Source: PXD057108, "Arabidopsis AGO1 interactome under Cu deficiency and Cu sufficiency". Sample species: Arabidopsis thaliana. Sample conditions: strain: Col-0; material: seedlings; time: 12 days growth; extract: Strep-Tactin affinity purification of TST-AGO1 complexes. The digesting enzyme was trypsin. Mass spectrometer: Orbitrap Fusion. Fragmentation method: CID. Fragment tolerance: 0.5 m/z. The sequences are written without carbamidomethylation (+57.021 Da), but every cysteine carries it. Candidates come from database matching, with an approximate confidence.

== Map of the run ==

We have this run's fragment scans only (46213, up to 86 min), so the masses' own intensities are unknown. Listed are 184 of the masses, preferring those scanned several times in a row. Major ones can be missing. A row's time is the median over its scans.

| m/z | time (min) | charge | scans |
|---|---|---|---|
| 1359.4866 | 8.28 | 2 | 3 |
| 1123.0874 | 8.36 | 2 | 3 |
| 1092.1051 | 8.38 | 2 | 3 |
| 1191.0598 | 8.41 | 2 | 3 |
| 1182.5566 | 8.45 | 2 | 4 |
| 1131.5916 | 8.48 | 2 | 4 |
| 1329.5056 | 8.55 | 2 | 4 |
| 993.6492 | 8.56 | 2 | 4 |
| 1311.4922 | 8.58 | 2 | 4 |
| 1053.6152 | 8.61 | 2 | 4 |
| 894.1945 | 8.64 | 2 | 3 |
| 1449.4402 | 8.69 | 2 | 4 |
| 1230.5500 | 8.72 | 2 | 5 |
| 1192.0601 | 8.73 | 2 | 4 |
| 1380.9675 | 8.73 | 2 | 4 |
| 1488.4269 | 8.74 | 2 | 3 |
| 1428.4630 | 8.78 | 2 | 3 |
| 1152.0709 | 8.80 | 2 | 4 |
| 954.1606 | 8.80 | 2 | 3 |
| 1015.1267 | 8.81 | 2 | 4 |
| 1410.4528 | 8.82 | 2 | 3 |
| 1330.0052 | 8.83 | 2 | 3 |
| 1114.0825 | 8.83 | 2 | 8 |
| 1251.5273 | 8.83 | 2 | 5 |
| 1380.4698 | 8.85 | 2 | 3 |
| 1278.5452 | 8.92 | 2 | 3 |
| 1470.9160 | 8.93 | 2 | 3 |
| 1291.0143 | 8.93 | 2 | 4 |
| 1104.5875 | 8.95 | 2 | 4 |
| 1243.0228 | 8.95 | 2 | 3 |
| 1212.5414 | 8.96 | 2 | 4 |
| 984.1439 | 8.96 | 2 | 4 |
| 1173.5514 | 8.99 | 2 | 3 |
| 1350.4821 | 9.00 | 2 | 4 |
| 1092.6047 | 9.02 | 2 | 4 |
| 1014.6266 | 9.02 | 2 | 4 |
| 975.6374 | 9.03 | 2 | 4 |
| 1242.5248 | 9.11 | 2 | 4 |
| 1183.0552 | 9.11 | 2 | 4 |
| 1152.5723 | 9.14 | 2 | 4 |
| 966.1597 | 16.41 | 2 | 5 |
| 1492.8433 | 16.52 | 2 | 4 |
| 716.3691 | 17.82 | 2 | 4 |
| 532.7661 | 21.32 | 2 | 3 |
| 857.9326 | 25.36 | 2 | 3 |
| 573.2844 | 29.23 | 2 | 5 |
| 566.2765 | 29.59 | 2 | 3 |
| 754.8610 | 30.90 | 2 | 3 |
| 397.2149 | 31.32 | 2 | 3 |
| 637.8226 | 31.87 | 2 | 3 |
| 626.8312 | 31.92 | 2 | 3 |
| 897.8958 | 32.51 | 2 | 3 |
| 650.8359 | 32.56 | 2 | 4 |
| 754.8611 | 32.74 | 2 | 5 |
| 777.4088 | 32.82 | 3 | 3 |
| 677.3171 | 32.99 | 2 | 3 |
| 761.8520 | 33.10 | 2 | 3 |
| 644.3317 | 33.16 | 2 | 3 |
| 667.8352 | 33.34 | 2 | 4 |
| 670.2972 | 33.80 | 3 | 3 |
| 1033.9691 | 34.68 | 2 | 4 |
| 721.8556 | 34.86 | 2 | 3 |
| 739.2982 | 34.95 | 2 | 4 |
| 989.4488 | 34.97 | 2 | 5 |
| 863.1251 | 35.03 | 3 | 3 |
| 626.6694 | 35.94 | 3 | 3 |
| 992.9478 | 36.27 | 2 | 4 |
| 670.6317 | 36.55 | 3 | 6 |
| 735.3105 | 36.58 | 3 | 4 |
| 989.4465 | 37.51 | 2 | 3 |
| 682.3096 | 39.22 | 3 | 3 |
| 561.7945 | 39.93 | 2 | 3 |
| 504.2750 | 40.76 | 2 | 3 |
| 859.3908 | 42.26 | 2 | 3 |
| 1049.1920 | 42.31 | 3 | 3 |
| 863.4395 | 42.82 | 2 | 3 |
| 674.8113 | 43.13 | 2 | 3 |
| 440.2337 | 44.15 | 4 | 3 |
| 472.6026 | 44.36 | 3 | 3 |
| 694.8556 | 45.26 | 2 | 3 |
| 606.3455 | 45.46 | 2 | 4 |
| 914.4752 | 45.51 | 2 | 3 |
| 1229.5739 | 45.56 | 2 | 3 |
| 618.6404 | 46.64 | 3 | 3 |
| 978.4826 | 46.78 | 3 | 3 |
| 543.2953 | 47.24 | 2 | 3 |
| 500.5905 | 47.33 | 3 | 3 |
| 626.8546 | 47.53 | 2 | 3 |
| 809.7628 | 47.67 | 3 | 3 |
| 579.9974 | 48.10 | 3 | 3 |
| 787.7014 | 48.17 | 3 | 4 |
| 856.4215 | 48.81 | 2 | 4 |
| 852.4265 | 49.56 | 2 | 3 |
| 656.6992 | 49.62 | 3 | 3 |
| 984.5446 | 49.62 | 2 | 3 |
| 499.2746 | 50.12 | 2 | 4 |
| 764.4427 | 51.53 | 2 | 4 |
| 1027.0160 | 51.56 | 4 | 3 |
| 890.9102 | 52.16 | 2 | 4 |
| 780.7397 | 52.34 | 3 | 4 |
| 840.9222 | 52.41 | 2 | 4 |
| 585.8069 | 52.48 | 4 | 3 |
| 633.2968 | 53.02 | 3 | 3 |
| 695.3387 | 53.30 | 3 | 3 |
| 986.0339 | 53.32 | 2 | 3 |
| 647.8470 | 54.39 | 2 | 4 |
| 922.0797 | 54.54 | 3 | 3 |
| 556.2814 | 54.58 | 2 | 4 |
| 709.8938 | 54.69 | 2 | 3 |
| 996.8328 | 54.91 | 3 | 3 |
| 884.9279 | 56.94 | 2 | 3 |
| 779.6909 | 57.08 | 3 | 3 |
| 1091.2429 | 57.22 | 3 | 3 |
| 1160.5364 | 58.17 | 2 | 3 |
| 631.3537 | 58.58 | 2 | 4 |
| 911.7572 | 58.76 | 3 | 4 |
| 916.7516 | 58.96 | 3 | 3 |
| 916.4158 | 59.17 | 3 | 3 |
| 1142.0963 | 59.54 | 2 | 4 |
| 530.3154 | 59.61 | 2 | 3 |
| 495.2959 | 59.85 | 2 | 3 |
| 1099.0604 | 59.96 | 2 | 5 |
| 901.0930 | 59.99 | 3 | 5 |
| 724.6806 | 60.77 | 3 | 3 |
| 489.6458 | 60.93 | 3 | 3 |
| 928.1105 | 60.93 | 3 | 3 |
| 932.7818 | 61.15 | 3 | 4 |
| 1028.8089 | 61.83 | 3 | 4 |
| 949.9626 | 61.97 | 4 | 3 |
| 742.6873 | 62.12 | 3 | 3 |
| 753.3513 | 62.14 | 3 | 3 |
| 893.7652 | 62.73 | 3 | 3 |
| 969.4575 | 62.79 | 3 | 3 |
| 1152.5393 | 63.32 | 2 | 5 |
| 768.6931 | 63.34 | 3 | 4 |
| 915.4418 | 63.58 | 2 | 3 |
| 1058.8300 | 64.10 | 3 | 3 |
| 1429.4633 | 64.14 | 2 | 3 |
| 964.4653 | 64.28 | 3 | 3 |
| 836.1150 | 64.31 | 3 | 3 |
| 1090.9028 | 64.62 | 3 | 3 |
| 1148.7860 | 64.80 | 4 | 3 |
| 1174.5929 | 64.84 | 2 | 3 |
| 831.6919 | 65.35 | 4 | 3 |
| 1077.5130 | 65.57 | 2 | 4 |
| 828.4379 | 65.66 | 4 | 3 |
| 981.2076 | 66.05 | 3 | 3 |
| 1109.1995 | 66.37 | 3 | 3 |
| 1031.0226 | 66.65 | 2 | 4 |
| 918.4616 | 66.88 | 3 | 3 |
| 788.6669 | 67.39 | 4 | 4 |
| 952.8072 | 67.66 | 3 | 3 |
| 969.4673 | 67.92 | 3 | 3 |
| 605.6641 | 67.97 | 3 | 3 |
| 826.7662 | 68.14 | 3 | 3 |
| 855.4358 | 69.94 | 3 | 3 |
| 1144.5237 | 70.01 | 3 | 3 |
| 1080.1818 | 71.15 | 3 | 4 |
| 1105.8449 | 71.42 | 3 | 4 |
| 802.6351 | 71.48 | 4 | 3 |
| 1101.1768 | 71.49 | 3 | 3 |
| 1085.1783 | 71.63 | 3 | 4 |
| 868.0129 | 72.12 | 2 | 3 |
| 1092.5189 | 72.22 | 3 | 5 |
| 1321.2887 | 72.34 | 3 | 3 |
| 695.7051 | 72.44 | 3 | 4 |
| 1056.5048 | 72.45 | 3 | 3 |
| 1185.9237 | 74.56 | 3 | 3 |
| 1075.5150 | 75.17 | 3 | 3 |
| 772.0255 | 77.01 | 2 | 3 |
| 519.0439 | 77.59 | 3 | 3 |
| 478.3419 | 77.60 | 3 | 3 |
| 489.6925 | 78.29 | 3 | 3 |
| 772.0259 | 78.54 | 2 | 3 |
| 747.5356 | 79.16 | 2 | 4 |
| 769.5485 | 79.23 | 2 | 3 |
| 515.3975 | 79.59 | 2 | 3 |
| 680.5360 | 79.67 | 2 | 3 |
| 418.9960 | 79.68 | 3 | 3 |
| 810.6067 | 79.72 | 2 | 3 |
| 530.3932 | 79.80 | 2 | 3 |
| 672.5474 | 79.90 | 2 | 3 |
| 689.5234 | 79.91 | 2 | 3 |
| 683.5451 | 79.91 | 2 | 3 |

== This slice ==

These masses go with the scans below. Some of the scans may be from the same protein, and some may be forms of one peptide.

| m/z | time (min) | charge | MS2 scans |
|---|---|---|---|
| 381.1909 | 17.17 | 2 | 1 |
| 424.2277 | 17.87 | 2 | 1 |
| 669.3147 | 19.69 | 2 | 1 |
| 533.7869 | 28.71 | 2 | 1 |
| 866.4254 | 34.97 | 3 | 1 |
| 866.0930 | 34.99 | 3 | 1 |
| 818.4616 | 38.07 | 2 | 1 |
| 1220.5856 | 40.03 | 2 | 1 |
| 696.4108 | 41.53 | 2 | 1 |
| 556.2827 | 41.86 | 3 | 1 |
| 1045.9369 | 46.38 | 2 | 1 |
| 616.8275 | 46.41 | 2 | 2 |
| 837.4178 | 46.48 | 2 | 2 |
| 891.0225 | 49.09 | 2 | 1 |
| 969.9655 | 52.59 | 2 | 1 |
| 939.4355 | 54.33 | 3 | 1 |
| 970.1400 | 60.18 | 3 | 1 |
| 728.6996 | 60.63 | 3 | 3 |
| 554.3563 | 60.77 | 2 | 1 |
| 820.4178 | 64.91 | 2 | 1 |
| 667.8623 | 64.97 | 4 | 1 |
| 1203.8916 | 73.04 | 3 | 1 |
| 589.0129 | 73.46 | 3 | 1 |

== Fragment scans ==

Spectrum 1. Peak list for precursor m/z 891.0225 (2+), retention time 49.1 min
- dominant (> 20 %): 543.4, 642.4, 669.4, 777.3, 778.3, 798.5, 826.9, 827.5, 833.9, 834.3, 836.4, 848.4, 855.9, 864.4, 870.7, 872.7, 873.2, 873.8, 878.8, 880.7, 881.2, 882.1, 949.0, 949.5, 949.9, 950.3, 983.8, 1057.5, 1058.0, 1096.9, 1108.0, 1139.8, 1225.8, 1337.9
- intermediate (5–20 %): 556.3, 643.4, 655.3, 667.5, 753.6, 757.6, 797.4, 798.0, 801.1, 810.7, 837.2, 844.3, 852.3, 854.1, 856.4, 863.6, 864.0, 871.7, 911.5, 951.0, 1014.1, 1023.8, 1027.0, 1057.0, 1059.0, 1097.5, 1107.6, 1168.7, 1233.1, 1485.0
Putative IDs:
1) KPAMKEIIIDVPLASR | 99%
Peak assignments:
m/z 543.4: y5
m/z 642.4: y6
m/z 757.6: y7
m/z 870.7: y8
m/z 983.8: y9
m/z 1096.9: y10
m/z 1225.8: y11
m/z 1485.0: y13
m/z 826.9: y15²⁺
m/z 556.3: b5
m/z 798.5: b7
m/z 911.5: b8
m/z 1139.8: b10
m/z 667.5: b6-H2O
m/z 882.1: parent-H2O²⁺
m/z 643.4: y6 iso1
m/z 871.7: y8 iso1

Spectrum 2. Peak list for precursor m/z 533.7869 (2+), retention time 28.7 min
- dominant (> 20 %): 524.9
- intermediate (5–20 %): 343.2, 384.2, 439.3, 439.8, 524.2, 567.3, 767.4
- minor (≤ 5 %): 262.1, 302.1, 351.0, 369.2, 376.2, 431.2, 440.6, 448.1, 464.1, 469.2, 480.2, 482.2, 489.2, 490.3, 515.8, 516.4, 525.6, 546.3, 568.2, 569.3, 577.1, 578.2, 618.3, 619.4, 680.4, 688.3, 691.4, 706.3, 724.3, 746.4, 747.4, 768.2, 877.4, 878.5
Putative IDs:
1) EGISISHPAR | 90%
2) RVSFSIDSR | 5%
More than one peptide fits the precursor and some of the fragments.
Peak assignments, taking the likeliest candidate:
m/z 343.2: y3
m/z 480.2: y4
m/z 567.3: y5
m/z 680.4: y6
m/z 767.4: y7
m/z 384.2: y7²⁺
m/z 469.2: y9²⁺
m/z 724.3: b7
m/z 369.2: b4-H2O
m/z 706.3: b7-H2O
m/z 524.9: parent-H2O²⁺
m/z 568.2: y5 iso1
m/z 768.2: y7 iso1

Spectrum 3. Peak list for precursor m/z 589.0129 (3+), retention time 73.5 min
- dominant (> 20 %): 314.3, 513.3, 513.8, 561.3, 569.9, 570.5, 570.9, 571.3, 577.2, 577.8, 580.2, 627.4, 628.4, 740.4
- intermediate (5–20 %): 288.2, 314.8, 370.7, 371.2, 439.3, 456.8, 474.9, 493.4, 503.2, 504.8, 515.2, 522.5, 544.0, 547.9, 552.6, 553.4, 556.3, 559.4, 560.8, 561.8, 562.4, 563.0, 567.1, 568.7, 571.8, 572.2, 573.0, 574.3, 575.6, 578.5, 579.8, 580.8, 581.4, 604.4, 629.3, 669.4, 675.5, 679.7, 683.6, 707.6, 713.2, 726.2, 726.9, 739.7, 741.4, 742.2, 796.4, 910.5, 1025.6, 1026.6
Putative IDs:
1) QIIDLGNTGLLPLEIR | 90%
Peak assignments:
m/z 288.2: y2
m/z 627.4: y5
m/z 314.3: y5²⁺
m/z 740.4: y6
m/z 910.5: y8
m/z 456.8: b9²⁺
m/z 1025.6: b10
m/z 569.9: b11²⁺
m/z 739.7: b14²⁺
m/z 513.3: b10²⁺ or y4-NH3
m/z 628.4: y5 iso1
m/z 741.4: y6 iso1

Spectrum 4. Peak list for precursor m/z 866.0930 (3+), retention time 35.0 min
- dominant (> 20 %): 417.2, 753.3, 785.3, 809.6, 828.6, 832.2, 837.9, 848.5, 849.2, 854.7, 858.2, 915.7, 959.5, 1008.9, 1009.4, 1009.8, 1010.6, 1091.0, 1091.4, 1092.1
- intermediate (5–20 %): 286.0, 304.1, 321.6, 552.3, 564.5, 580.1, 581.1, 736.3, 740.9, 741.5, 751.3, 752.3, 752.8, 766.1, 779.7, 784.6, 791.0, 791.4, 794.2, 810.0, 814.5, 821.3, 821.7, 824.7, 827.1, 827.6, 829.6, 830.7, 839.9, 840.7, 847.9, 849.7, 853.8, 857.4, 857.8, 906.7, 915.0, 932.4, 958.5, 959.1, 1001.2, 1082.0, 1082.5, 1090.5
Putative IDs:
1) STDLYTSSSSSPQQQQQTPTIRR | 90%
Peak assignments:
m/z 564.5: y9²⁺
m/z 740.9: y12²⁺
m/z 784.6: y13²⁺
m/z 915.0: y16²⁺
m/z 958.5: y17²⁺
m/z 1008.9: y18²⁺
m/z 1091.0: y19²⁺
m/z 304.1: b3
m/z 417.2: b4
m/z 580.1: b5
m/z 854.7: b16-H2O²⁺

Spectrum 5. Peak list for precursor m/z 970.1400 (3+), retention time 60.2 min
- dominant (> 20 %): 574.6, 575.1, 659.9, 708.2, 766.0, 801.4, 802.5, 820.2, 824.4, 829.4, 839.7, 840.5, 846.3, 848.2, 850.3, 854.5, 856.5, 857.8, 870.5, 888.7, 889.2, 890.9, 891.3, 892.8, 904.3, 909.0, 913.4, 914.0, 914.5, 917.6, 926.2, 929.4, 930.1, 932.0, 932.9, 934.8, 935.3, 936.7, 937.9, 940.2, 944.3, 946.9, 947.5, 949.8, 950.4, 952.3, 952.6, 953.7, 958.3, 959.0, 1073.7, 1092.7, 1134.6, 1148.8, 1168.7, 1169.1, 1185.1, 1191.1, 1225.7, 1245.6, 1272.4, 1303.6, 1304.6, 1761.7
Putative IDs:
1) FDNYGKYGLLCGSDGLPHLIVNGDQR | 90%
Peak assignments:
m/z 801.4: y7
m/z 914.5: y8
m/z 1148.8: y10
m/z 926.2: y17²⁺
m/z 1092.7: y20²⁺
m/z 1185.1: y22²⁺
m/z 824.4: b15²⁺
m/z 929.4: b17²⁺
m/z 1303.6: b24²⁺

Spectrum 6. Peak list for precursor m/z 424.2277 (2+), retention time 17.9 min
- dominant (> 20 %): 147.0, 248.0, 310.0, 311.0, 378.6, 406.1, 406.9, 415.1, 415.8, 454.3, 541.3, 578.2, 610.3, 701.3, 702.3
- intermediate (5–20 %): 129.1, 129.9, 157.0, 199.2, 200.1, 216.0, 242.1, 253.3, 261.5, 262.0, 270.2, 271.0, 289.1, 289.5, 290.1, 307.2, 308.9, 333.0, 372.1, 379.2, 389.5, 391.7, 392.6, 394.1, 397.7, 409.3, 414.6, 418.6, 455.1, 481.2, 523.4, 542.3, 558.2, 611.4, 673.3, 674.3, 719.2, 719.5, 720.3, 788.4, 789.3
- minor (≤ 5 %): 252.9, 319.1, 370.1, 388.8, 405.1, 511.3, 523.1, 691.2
Putative IDs:
1) RLPSSCK | 99%
Peak assignments:
m/z 147.0: y1
m/z 307.2: y2
m/z 394.1: y3
m/z 481.2: y4
m/z 578.2: y5
m/z 289.5: y5²⁺
m/z 691.2: y6
m/z 270.2: b2
m/z 454.3: b4
m/z 541.3: b5
m/z 701.3: b6
m/z 289.1: y2-H2O
m/z 253.3: b2-NH3
m/z 523.4: b5-H2O
m/z 242.1: a2
m/z 129.1: a1 or y1-H2O
m/z 673.3: y6-H2O or a6
m/z 415.1: parent-H2O²⁺
m/z 455.1: b4 iso1
m/z 542.3: b5 iso1
m/z 702.3: b6 iso1

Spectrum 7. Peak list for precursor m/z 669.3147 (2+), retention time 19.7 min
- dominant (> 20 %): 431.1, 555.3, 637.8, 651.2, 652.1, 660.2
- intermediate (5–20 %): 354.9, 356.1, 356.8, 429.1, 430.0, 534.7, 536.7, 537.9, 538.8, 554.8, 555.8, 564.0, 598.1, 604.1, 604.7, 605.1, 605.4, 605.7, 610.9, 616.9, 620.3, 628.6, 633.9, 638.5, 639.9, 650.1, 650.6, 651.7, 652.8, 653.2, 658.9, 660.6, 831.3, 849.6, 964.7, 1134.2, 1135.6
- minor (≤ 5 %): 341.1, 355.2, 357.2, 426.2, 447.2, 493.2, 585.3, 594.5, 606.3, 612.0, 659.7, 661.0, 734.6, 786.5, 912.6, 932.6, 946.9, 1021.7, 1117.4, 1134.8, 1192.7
Putative IDs:
1) GATSGDDKLSSDGK | 99%
Peak assignments:
m/z 493.2: y5
m/z 554.8: y11²⁺
m/z 605.4: y12²⁺
m/z 604.1: b7
m/z 932.6: b10
m/z 831.3: y8-H2O
m/z 356.1: b5-H2O
m/z 1117.4: b12-NH3
m/z 660.2: parent-H2O²⁺

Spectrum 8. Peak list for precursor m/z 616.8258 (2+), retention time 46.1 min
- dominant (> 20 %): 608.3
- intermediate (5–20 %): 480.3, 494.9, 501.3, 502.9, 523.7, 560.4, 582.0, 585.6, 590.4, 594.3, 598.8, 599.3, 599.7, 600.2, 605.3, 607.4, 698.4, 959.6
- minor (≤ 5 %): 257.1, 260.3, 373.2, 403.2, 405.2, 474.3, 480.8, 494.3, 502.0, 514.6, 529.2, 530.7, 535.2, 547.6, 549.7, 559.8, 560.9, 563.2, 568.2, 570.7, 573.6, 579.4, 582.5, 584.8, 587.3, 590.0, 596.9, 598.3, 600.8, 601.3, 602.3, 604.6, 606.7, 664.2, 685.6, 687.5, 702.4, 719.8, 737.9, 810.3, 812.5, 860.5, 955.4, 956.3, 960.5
Putative IDs:
1) WSFNSHTILK | 99%
Peak assignments:
m/z 260.3: y2
m/z 373.2: y3
m/z 474.3: y4
m/z 698.4: y6
m/z 812.5: y7
m/z 959.6: y8
m/z 480.3: y8²⁺
m/z 523.7: y9²⁺
m/z 535.2: b4
m/z 860.5: b7
m/z 403.2: b3-H2O
m/z 605.3: b5-NH3
m/z 955.4: b8-H2O
m/z 608.3: parent-H2O²⁺
m/z 960.5: y8 iso1

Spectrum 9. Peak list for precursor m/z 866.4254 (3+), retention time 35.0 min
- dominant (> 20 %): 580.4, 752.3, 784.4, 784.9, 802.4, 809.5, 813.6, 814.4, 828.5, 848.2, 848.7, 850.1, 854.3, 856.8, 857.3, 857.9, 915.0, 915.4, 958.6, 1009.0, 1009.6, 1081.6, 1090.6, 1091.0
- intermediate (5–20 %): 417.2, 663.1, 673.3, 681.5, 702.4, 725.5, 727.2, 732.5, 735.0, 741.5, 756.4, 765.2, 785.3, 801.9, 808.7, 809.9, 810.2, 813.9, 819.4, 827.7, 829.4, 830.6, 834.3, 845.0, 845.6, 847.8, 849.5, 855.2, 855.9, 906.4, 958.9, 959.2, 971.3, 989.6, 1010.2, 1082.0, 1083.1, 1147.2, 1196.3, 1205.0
Putative IDs:
1) STDLYTSSSSSPQQQ(deam)QQTPTIRR | 15%
2) STDLYTSSSSSPQQQQQTPTIRR with an M+1 precursor | 15%
3) STDLYTSSSSSPQQQQ(deam)QTPTIRR | 15%
4) STDLYTSSSSSPQQ(deam)QQQTPTIRR | 15%
5) something else | 40%
Peak assignments, taking the likeliest candidate:
m/z 741.5: y12²⁺
m/z 784.9: y13²⁺
m/z 828.5: y14²⁺
m/z 915.4: y16²⁺
m/z 959.2: y17²⁺
m/z 1009.6: y18²⁺
m/z 1091.0: y19²⁺
m/z 417.2: b4
m/z 580.4: b5
m/z 681.5: b6

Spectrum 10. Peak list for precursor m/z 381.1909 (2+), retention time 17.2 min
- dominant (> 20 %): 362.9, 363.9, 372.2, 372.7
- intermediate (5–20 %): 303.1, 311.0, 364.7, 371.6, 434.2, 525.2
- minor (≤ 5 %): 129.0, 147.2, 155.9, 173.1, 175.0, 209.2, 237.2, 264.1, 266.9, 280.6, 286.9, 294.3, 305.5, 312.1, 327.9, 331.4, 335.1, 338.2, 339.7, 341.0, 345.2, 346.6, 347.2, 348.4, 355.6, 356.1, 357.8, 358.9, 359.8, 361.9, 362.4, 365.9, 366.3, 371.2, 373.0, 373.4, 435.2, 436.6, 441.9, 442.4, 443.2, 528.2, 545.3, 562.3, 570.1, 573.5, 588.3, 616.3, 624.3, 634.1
Putative IDs: none found

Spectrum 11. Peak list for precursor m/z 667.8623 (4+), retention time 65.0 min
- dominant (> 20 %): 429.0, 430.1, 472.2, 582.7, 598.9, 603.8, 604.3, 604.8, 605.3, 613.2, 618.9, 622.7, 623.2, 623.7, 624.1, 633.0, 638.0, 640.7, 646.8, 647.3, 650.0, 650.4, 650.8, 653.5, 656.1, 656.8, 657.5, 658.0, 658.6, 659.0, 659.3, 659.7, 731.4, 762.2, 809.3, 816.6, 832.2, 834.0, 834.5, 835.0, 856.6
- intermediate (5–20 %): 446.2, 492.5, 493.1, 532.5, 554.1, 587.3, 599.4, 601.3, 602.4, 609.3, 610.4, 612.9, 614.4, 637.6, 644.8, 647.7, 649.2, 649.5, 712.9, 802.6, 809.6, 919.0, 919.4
Putative IDs:
1) GFEKPSPIQEESIPIALTGSDILAR | 90%
Peak assignments:
m/z 472.2: y4
m/z 587.3: y5
m/z 731.4: y7
m/z 856.6: b8
m/z 429.0: b8²⁺
m/z 919.0: b17²⁺

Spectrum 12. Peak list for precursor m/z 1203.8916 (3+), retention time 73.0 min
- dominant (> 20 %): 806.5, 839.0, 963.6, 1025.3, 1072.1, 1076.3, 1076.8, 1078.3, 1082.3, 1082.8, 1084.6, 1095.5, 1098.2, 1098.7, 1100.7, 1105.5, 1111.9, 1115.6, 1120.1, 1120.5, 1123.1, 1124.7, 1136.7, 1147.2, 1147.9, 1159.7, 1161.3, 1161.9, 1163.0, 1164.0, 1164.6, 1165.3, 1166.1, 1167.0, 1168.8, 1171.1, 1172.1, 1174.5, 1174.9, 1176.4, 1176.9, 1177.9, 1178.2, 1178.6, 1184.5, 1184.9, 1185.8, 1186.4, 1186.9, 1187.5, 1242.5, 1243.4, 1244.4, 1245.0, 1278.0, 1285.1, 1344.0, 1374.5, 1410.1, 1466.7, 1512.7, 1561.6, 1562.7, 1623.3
Putative IDs:
1) YSDPTDLDSKVQFTLEHAFGDSDFSPAGTFSAR with an M+1 precursor | 55%
2) something else | 45%
Peak assignments:
m/z 806.5: y8
m/z 1242.5: y12
m/z 1561.6: y15
m/z 1244.4: y23²⁺
m/z 1120.5: y31³⁺
m/z 1098.2: b19²⁺
m/z 1184.5: b21²⁺
m/z 1285.1: b23²⁺
m/z 1105.5: b10-NH3
m/z 1243.4: y12 iso1
m/z 1562.7: y15 iso1

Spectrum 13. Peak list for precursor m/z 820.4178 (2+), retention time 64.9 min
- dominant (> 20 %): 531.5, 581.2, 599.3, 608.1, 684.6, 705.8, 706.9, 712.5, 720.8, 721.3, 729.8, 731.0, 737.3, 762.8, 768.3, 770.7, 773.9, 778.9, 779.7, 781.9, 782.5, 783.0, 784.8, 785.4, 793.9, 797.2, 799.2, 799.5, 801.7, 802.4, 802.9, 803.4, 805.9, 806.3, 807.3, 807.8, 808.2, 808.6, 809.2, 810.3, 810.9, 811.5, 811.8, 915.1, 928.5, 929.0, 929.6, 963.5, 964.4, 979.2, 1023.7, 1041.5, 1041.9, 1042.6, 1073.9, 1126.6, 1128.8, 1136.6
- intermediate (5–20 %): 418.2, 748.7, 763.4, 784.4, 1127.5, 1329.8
Putative IDs:
1) MILKIDDVISNSEY | 99%
Peak assignments:
m/z 599.3: y5
m/z 712.5: y6
m/z 1041.5: y9
m/z 928.5: b8
m/z 1128.8: b10
m/z 1329.8: b12
m/z 1136.6: y10-H2O
m/z 1023.7: b9-H2O
m/z 581.2: y5-H2O or b5-H2O

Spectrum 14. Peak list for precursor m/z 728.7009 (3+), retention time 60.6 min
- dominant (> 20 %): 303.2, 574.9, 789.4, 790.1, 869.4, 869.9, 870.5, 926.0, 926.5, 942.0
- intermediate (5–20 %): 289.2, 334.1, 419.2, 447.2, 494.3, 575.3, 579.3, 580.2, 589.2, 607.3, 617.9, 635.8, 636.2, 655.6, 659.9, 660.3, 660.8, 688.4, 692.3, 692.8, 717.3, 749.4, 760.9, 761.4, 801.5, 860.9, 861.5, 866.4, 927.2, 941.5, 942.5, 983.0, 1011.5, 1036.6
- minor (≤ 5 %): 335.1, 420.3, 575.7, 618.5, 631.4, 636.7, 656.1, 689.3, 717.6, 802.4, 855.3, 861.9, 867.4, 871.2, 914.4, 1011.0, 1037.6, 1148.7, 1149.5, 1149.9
Relative to scan 5, this peptide measures about 724.32 Da lighter. Shared peaks include scan 5's y7, y8, y10 and y17²⁺.
Putative IDs:
1) YGLLCGSDGLPHLIVNGDQR | 99%
Peak assignments:
m/z 303.2: y2
m/z 688.4: y6
m/z 801.5: y7
m/z 914.4: y8
m/z 1148.7: y10
m/z 574.9: y10²⁺
m/z 631.4: y11²⁺
m/z 660.3: y12²⁺
m/z 717.6: y13²⁺
m/z 760.9: y14²⁺
m/z 789.4: y15²⁺
m/z 869.4: y16²⁺
m/z 580.2: y16³⁺
m/z 926.0: y17²⁺
m/z 617.9: y17³⁺
m/z 655.6: y18³⁺
m/z 1011.5: y19²⁺
m/z 334.1: b3
m/z 447.2: b4
m/z 607.3: b5
m/z 866.4: b8
m/z 1036.6: b10
m/z 635.8: b12²⁺
m/z 692.3: b13²⁺
m/z 942.0: b18²⁺
m/z 419.2: a4
m/z 689.3: y6 iso1
m/z 802.4: y7 iso1
m/z 867.4: b8 iso1
m/z 1037.6: b10 iso1

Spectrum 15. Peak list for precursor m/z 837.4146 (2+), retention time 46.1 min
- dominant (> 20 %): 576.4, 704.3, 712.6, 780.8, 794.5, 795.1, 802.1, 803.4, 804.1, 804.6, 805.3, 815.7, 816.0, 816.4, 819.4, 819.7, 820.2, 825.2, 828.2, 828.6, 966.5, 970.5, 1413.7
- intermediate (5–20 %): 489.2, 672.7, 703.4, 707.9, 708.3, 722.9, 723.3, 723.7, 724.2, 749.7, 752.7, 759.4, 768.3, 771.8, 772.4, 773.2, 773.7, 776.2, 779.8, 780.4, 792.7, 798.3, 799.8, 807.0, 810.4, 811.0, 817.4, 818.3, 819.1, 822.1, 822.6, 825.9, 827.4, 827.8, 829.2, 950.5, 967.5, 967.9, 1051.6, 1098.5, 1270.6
Putative IDs:
1) IFGSSSEYVQSNISR | 99%
Peak assignments:
m/z 489.2: y4
m/z 576.4: y5
m/z 704.3: y6
m/z 803.4: y7
m/z 966.5: y8
m/z 1413.7: y13
m/z 780.8: y14²⁺
m/z 708.3: b7
m/z 970.5: b9
m/z 1098.5: b10
m/z 828.6: parent-H2O²⁺
m/z 967.5: y8 iso1

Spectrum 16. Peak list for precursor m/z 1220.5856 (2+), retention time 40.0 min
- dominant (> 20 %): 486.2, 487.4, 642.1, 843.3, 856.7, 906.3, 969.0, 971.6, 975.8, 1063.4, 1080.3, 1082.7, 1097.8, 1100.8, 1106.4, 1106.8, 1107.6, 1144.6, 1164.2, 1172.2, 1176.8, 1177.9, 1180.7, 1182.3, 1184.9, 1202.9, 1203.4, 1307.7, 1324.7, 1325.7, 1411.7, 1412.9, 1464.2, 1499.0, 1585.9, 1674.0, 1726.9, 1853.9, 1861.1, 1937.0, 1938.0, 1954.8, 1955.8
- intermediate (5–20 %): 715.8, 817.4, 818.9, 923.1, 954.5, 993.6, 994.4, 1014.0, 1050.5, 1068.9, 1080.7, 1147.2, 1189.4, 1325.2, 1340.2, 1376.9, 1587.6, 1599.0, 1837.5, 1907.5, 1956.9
Putative IDs:
1) STDLYTSSSSSPQQQQQTPTIR | 99%
Peak assignments:
m/z 486.2: y4
m/z 843.3: y7
m/z 971.6: y8
m/z 1324.7: y11
m/z 1411.7: y12
m/z 1499.0: y13
m/z 1585.9: y14
m/z 1861.1: y17
m/z 1853.9: b17
m/z 1954.8: b18
m/z 954.5: y8-NH3
m/z 1307.7: y11-NH3
m/z 1937.0: b18-H2O
m/z 1412.9: y12 iso1
m/z 1938.0: b18-H2O iso1
m/z 1955.8: b18 iso1

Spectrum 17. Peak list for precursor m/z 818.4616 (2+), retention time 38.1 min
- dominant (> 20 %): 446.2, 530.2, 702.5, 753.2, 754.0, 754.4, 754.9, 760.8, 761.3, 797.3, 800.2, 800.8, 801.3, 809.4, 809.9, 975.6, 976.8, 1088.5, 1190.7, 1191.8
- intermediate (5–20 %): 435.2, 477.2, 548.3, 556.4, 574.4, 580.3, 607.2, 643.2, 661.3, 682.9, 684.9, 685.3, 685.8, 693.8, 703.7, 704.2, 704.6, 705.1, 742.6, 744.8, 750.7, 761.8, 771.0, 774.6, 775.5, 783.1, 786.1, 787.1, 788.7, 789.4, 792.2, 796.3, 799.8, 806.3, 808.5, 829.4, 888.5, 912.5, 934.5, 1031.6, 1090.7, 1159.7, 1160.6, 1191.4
Putative IDs:
1) SYLIAISGEKKPAMK | 99%
Peak assignments:
m/z 446.2: y4
m/z 574.4: y5
m/z 702.5: y6
m/z 888.5: y8
m/z 975.6: y9
m/z 1088.5: y10
m/z 1159.7: y11
m/z 477.2: b4
m/z 548.3: b5
m/z 661.3: b6
m/z 934.5: b9
m/z 1190.7: b11
m/z 530.2: b5-H2O
m/z 809.9: parent-H2O²⁺
m/z 976.8: y9 iso1
m/z 1160.6: y11 iso1

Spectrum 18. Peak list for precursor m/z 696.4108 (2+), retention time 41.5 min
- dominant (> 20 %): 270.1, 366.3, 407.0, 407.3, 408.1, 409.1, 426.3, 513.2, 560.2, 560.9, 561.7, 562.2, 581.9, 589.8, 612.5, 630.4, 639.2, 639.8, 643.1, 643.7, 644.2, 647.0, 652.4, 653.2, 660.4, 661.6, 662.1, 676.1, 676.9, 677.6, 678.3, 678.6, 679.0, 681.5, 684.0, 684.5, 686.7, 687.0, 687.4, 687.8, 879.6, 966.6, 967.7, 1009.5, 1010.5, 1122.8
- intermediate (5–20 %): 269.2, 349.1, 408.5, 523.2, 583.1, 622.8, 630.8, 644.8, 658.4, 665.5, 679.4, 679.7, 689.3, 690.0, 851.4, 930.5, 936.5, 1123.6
Putative IDs:
1) IRLPSNVVSPPGR | 99%
Peak assignments:
m/z 426.3: y4
m/z 513.2: y5
m/z 612.5: y6
m/z 1009.5: y10
m/z 1122.8: y11
m/z 270.1: b2
m/z 681.5: b6
m/z 879.6: b8
m/z 966.6: b9
m/z 366.3: b3-NH3
m/z 687.4: parent-H2O²⁺
m/z 967.7: b9 iso1
m/z 1123.6: y11 iso1

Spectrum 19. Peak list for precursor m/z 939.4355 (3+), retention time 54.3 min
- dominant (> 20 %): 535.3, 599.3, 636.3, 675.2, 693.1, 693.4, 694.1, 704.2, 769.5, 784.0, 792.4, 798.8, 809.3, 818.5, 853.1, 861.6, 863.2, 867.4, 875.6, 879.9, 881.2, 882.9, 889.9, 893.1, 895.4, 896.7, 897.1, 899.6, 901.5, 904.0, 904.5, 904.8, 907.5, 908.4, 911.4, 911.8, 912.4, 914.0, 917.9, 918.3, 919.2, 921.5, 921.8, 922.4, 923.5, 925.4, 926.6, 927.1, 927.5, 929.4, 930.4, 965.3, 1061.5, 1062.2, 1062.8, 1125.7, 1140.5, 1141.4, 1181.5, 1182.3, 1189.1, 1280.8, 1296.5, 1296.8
Putative IDs:
1) SQQIKENIPFYGIDCNDVGTNDMR with an M+2 precursor | 90%
Peak assignments:
m/z 535.3: y4
m/z 636.3: y5
m/z 693.1: y6
m/z 792.4: y7
m/z 907.5: y8
m/z 1181.5: y10
m/z 1296.5: y11
m/z 867.4: y22³⁺
m/z 1061.5: b18²⁺
m/z 1140.5: b20²⁺
m/z 879.9: y15-H2O²⁺
m/z 675.2: b11²⁺ or y6-H2O

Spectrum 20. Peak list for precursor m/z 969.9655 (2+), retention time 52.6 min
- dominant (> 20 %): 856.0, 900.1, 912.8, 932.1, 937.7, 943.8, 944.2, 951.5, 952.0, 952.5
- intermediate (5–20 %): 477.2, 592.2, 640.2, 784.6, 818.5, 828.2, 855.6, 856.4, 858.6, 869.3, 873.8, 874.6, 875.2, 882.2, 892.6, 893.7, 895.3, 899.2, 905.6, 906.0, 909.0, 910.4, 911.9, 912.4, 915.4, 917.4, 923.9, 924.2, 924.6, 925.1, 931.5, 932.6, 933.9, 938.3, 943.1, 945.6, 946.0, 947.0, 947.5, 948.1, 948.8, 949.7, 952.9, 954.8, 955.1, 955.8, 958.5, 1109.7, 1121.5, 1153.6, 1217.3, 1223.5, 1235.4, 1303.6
Putative IDs:
1) DLASEEANKYLIDACAR | 90%
Peak assignments:
m/z 477.2: y4
m/z 592.2: y5
m/z 818.5: y7
m/z 1109.7: y9
m/z 1223.5: y10
m/z 856.0: y15²⁺
m/z 912.8: y16²⁺
m/z 958.5: b9
m/z 1121.5: b10

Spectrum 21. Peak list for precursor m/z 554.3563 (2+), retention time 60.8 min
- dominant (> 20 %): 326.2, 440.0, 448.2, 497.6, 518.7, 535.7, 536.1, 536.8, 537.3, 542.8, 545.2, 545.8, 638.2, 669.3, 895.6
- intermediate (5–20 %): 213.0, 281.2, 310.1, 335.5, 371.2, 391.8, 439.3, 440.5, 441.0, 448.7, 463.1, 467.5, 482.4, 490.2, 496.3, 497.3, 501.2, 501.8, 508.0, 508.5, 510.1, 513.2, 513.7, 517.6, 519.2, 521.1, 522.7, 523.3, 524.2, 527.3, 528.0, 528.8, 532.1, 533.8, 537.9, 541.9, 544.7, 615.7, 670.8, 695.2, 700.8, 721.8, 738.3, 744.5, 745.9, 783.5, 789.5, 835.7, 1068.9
Putative IDs:
1) IVLLPFLHR | 98%
Peak assignments:
m/z 669.3: y5
m/z 391.8: y6²⁺
m/z 895.6: y7
m/z 448.2: y7²⁺
m/z 213.0: b2
m/z 326.2: b3
m/z 439.3: b4
m/z 545.2: parent-H2O²⁺

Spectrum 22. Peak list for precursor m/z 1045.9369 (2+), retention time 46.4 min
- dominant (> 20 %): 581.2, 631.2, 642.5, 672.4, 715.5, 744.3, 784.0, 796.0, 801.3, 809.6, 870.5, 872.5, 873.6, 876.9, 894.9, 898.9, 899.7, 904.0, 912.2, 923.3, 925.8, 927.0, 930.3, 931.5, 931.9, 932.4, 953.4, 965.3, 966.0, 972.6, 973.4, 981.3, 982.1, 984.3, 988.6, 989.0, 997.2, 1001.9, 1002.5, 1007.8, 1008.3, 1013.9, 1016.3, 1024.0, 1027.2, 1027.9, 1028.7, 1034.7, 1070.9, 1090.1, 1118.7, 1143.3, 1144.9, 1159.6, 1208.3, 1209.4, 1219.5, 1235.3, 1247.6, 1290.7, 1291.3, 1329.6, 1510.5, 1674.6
Putative IDs:
1) AVAADDEEMDATQYYENR | 90%
Peak assignments:
m/z 581.2: y4
m/z 744.3: y5
m/z 872.5: y6
m/z 973.4: y7
m/z 1159.6: y9
m/z 1290.7: y10
m/z 672.4: b7
m/z 801.3: b8
m/z 932.4: b9
m/z 1219.5: b12
m/z 1510.5: b14
m/z 1329.6: b13-H2O
m/z 873.6: y6 iso1

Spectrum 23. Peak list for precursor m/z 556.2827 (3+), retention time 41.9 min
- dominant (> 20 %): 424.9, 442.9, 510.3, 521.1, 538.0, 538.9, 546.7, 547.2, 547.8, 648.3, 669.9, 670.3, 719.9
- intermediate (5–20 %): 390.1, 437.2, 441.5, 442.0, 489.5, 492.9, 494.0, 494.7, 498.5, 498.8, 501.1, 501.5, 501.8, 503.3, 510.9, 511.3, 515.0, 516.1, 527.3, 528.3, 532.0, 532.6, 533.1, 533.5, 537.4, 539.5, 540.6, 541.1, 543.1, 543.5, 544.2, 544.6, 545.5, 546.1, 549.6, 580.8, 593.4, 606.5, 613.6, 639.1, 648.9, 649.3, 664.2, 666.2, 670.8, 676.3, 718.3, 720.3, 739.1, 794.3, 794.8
Putative IDs:
1) NPNPPQPQQYLQSR | 90%
Peak assignments:
m/z 390.1: y3
m/z 503.3: y4
m/z 666.2: y5
m/z 794.3: y6
m/z 510.3: y8²⁺
m/z 648.3: b6
m/z 437.2: b8²⁺
m/z 501.5: b9²⁺ or y8-H2O²⁺

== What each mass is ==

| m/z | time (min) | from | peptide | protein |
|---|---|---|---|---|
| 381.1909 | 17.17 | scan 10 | unknown | - |
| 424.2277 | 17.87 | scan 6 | RLPSSCK | Lipoyl-binding domain-containing protein (Q9LW10) |
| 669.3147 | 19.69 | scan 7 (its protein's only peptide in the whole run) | GATSGDDKLSSDGK | UBP1C (rests on one peptide) |
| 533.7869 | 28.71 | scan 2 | EGISISHPAR | - |
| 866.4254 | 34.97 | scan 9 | STDLYTSSSSSPQQQ(deam)QQTPTIRR (only a guess) | ER membrane protein complex subunit 10 (A0A654EWV8), if the peptide is right |
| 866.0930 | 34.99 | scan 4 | STDLYTSSSSSPQQQQQTPTIRR | ER membrane protein complex subunit 10 (A0A654EWV8) |
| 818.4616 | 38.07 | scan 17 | SYLIAISGEKKPAMK | PSAF |
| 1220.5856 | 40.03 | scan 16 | STDLYTSSSSSPQQQQQTPTIR | ER membrane protein complex subunit 10 (A0A654EWV8) |
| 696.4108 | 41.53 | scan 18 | IRLPSNVVSPPGR | ER membrane protein complex subunit 10 (A0A654EWV8) |
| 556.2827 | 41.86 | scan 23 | NPNPPQPQQYLQSR | RH6 |
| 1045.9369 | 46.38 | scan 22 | AVAADDEEMDATQYYENR | At3g11710 |
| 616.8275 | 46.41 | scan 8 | WSFNSHTILK | ER membrane protein complex subunit 10 (A0A654EWV8) |
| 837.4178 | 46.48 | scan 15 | IFGSSSEYVQSNISR | Uncharacterized protein (A0A5S9XMB3) |
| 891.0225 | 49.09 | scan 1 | KPAMKEIIIDVPLASR | PSAF |
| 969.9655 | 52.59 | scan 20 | DLASEEANKYLIDACAR | At3g11710 |
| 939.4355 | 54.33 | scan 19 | SQQIKENIPFYGIDCNDVGTNDMR with an M+2 precursor | CCT5 |
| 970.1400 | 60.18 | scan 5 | FDNYGKYGLLCGSDGLPHLIVNGDQR | PSAF |
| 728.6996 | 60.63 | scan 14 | YGLLCGSDGLPHLIVNGDQR | PSAF |
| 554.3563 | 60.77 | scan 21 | IVLLPFLHR | Uncharacterized protein (A0A5S9XMB3) |
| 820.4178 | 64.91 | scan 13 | MILKIDDVISNSEY | CCT5 |
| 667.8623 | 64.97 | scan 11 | GFEKPSPIQEESIPIALTGSDILAR | RH6 (or a close relative) |
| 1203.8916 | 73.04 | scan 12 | YSDPTDLDSKVQFTLEHAFGDSDFSPAGTFSAR with an M+1 precursor (uncertain) | ER membrane protein complex subunit 10 (A0A654EWV8), if the peptide is right |
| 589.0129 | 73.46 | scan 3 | QIIDLGNTGLLPLEIR | SBP2 |

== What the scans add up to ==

- Scans 1, 5, 14 and 17: 4 peptides of Photosystem I reaction center subunit III, chloroplastic (PSAF, Q9SHE8). These scans cover residues 120-145 and 170-195 of its 221 residues.
- Scans 4, 8, 16 and 18: 4 peptides of ER membrane protein complex subunit 10 (At1g65270, A0A654EWV8). These scans cover residues 42-64, 139-151 and 204-213 of its 292 residues. Scans 9 and 12 may belong here too.
- Scans 11 and 23: 2 peptides of DEAD-box ATP-dependent RNA helicase 6 (RH6, Q94BV4). These scans cover residues 30-43 and 173-197 of its 528 residues. 1 of the peptides could also come from a close relative.
- Scans 13 and 19: 2 peptides of T-complex protein 1 subunit epsilon (CCT5, O04450). These scans cover residues 475-498 and 522-535 of its 535 residues.
- Scans 15 and 21: 2 peptides of Uncharacterized protein (C24_LOCUS16211, A0A5S9XMB3). These scans cover residues 76-90 and 112-120 of its 299 residues.
- Scans 20 and 22: 2 peptides of Lysine--tRNA ligase, cytoplasmic (At3g11710, Q9ZPI1). These scans cover residues 77-94 and 447-463 of its 626 residues.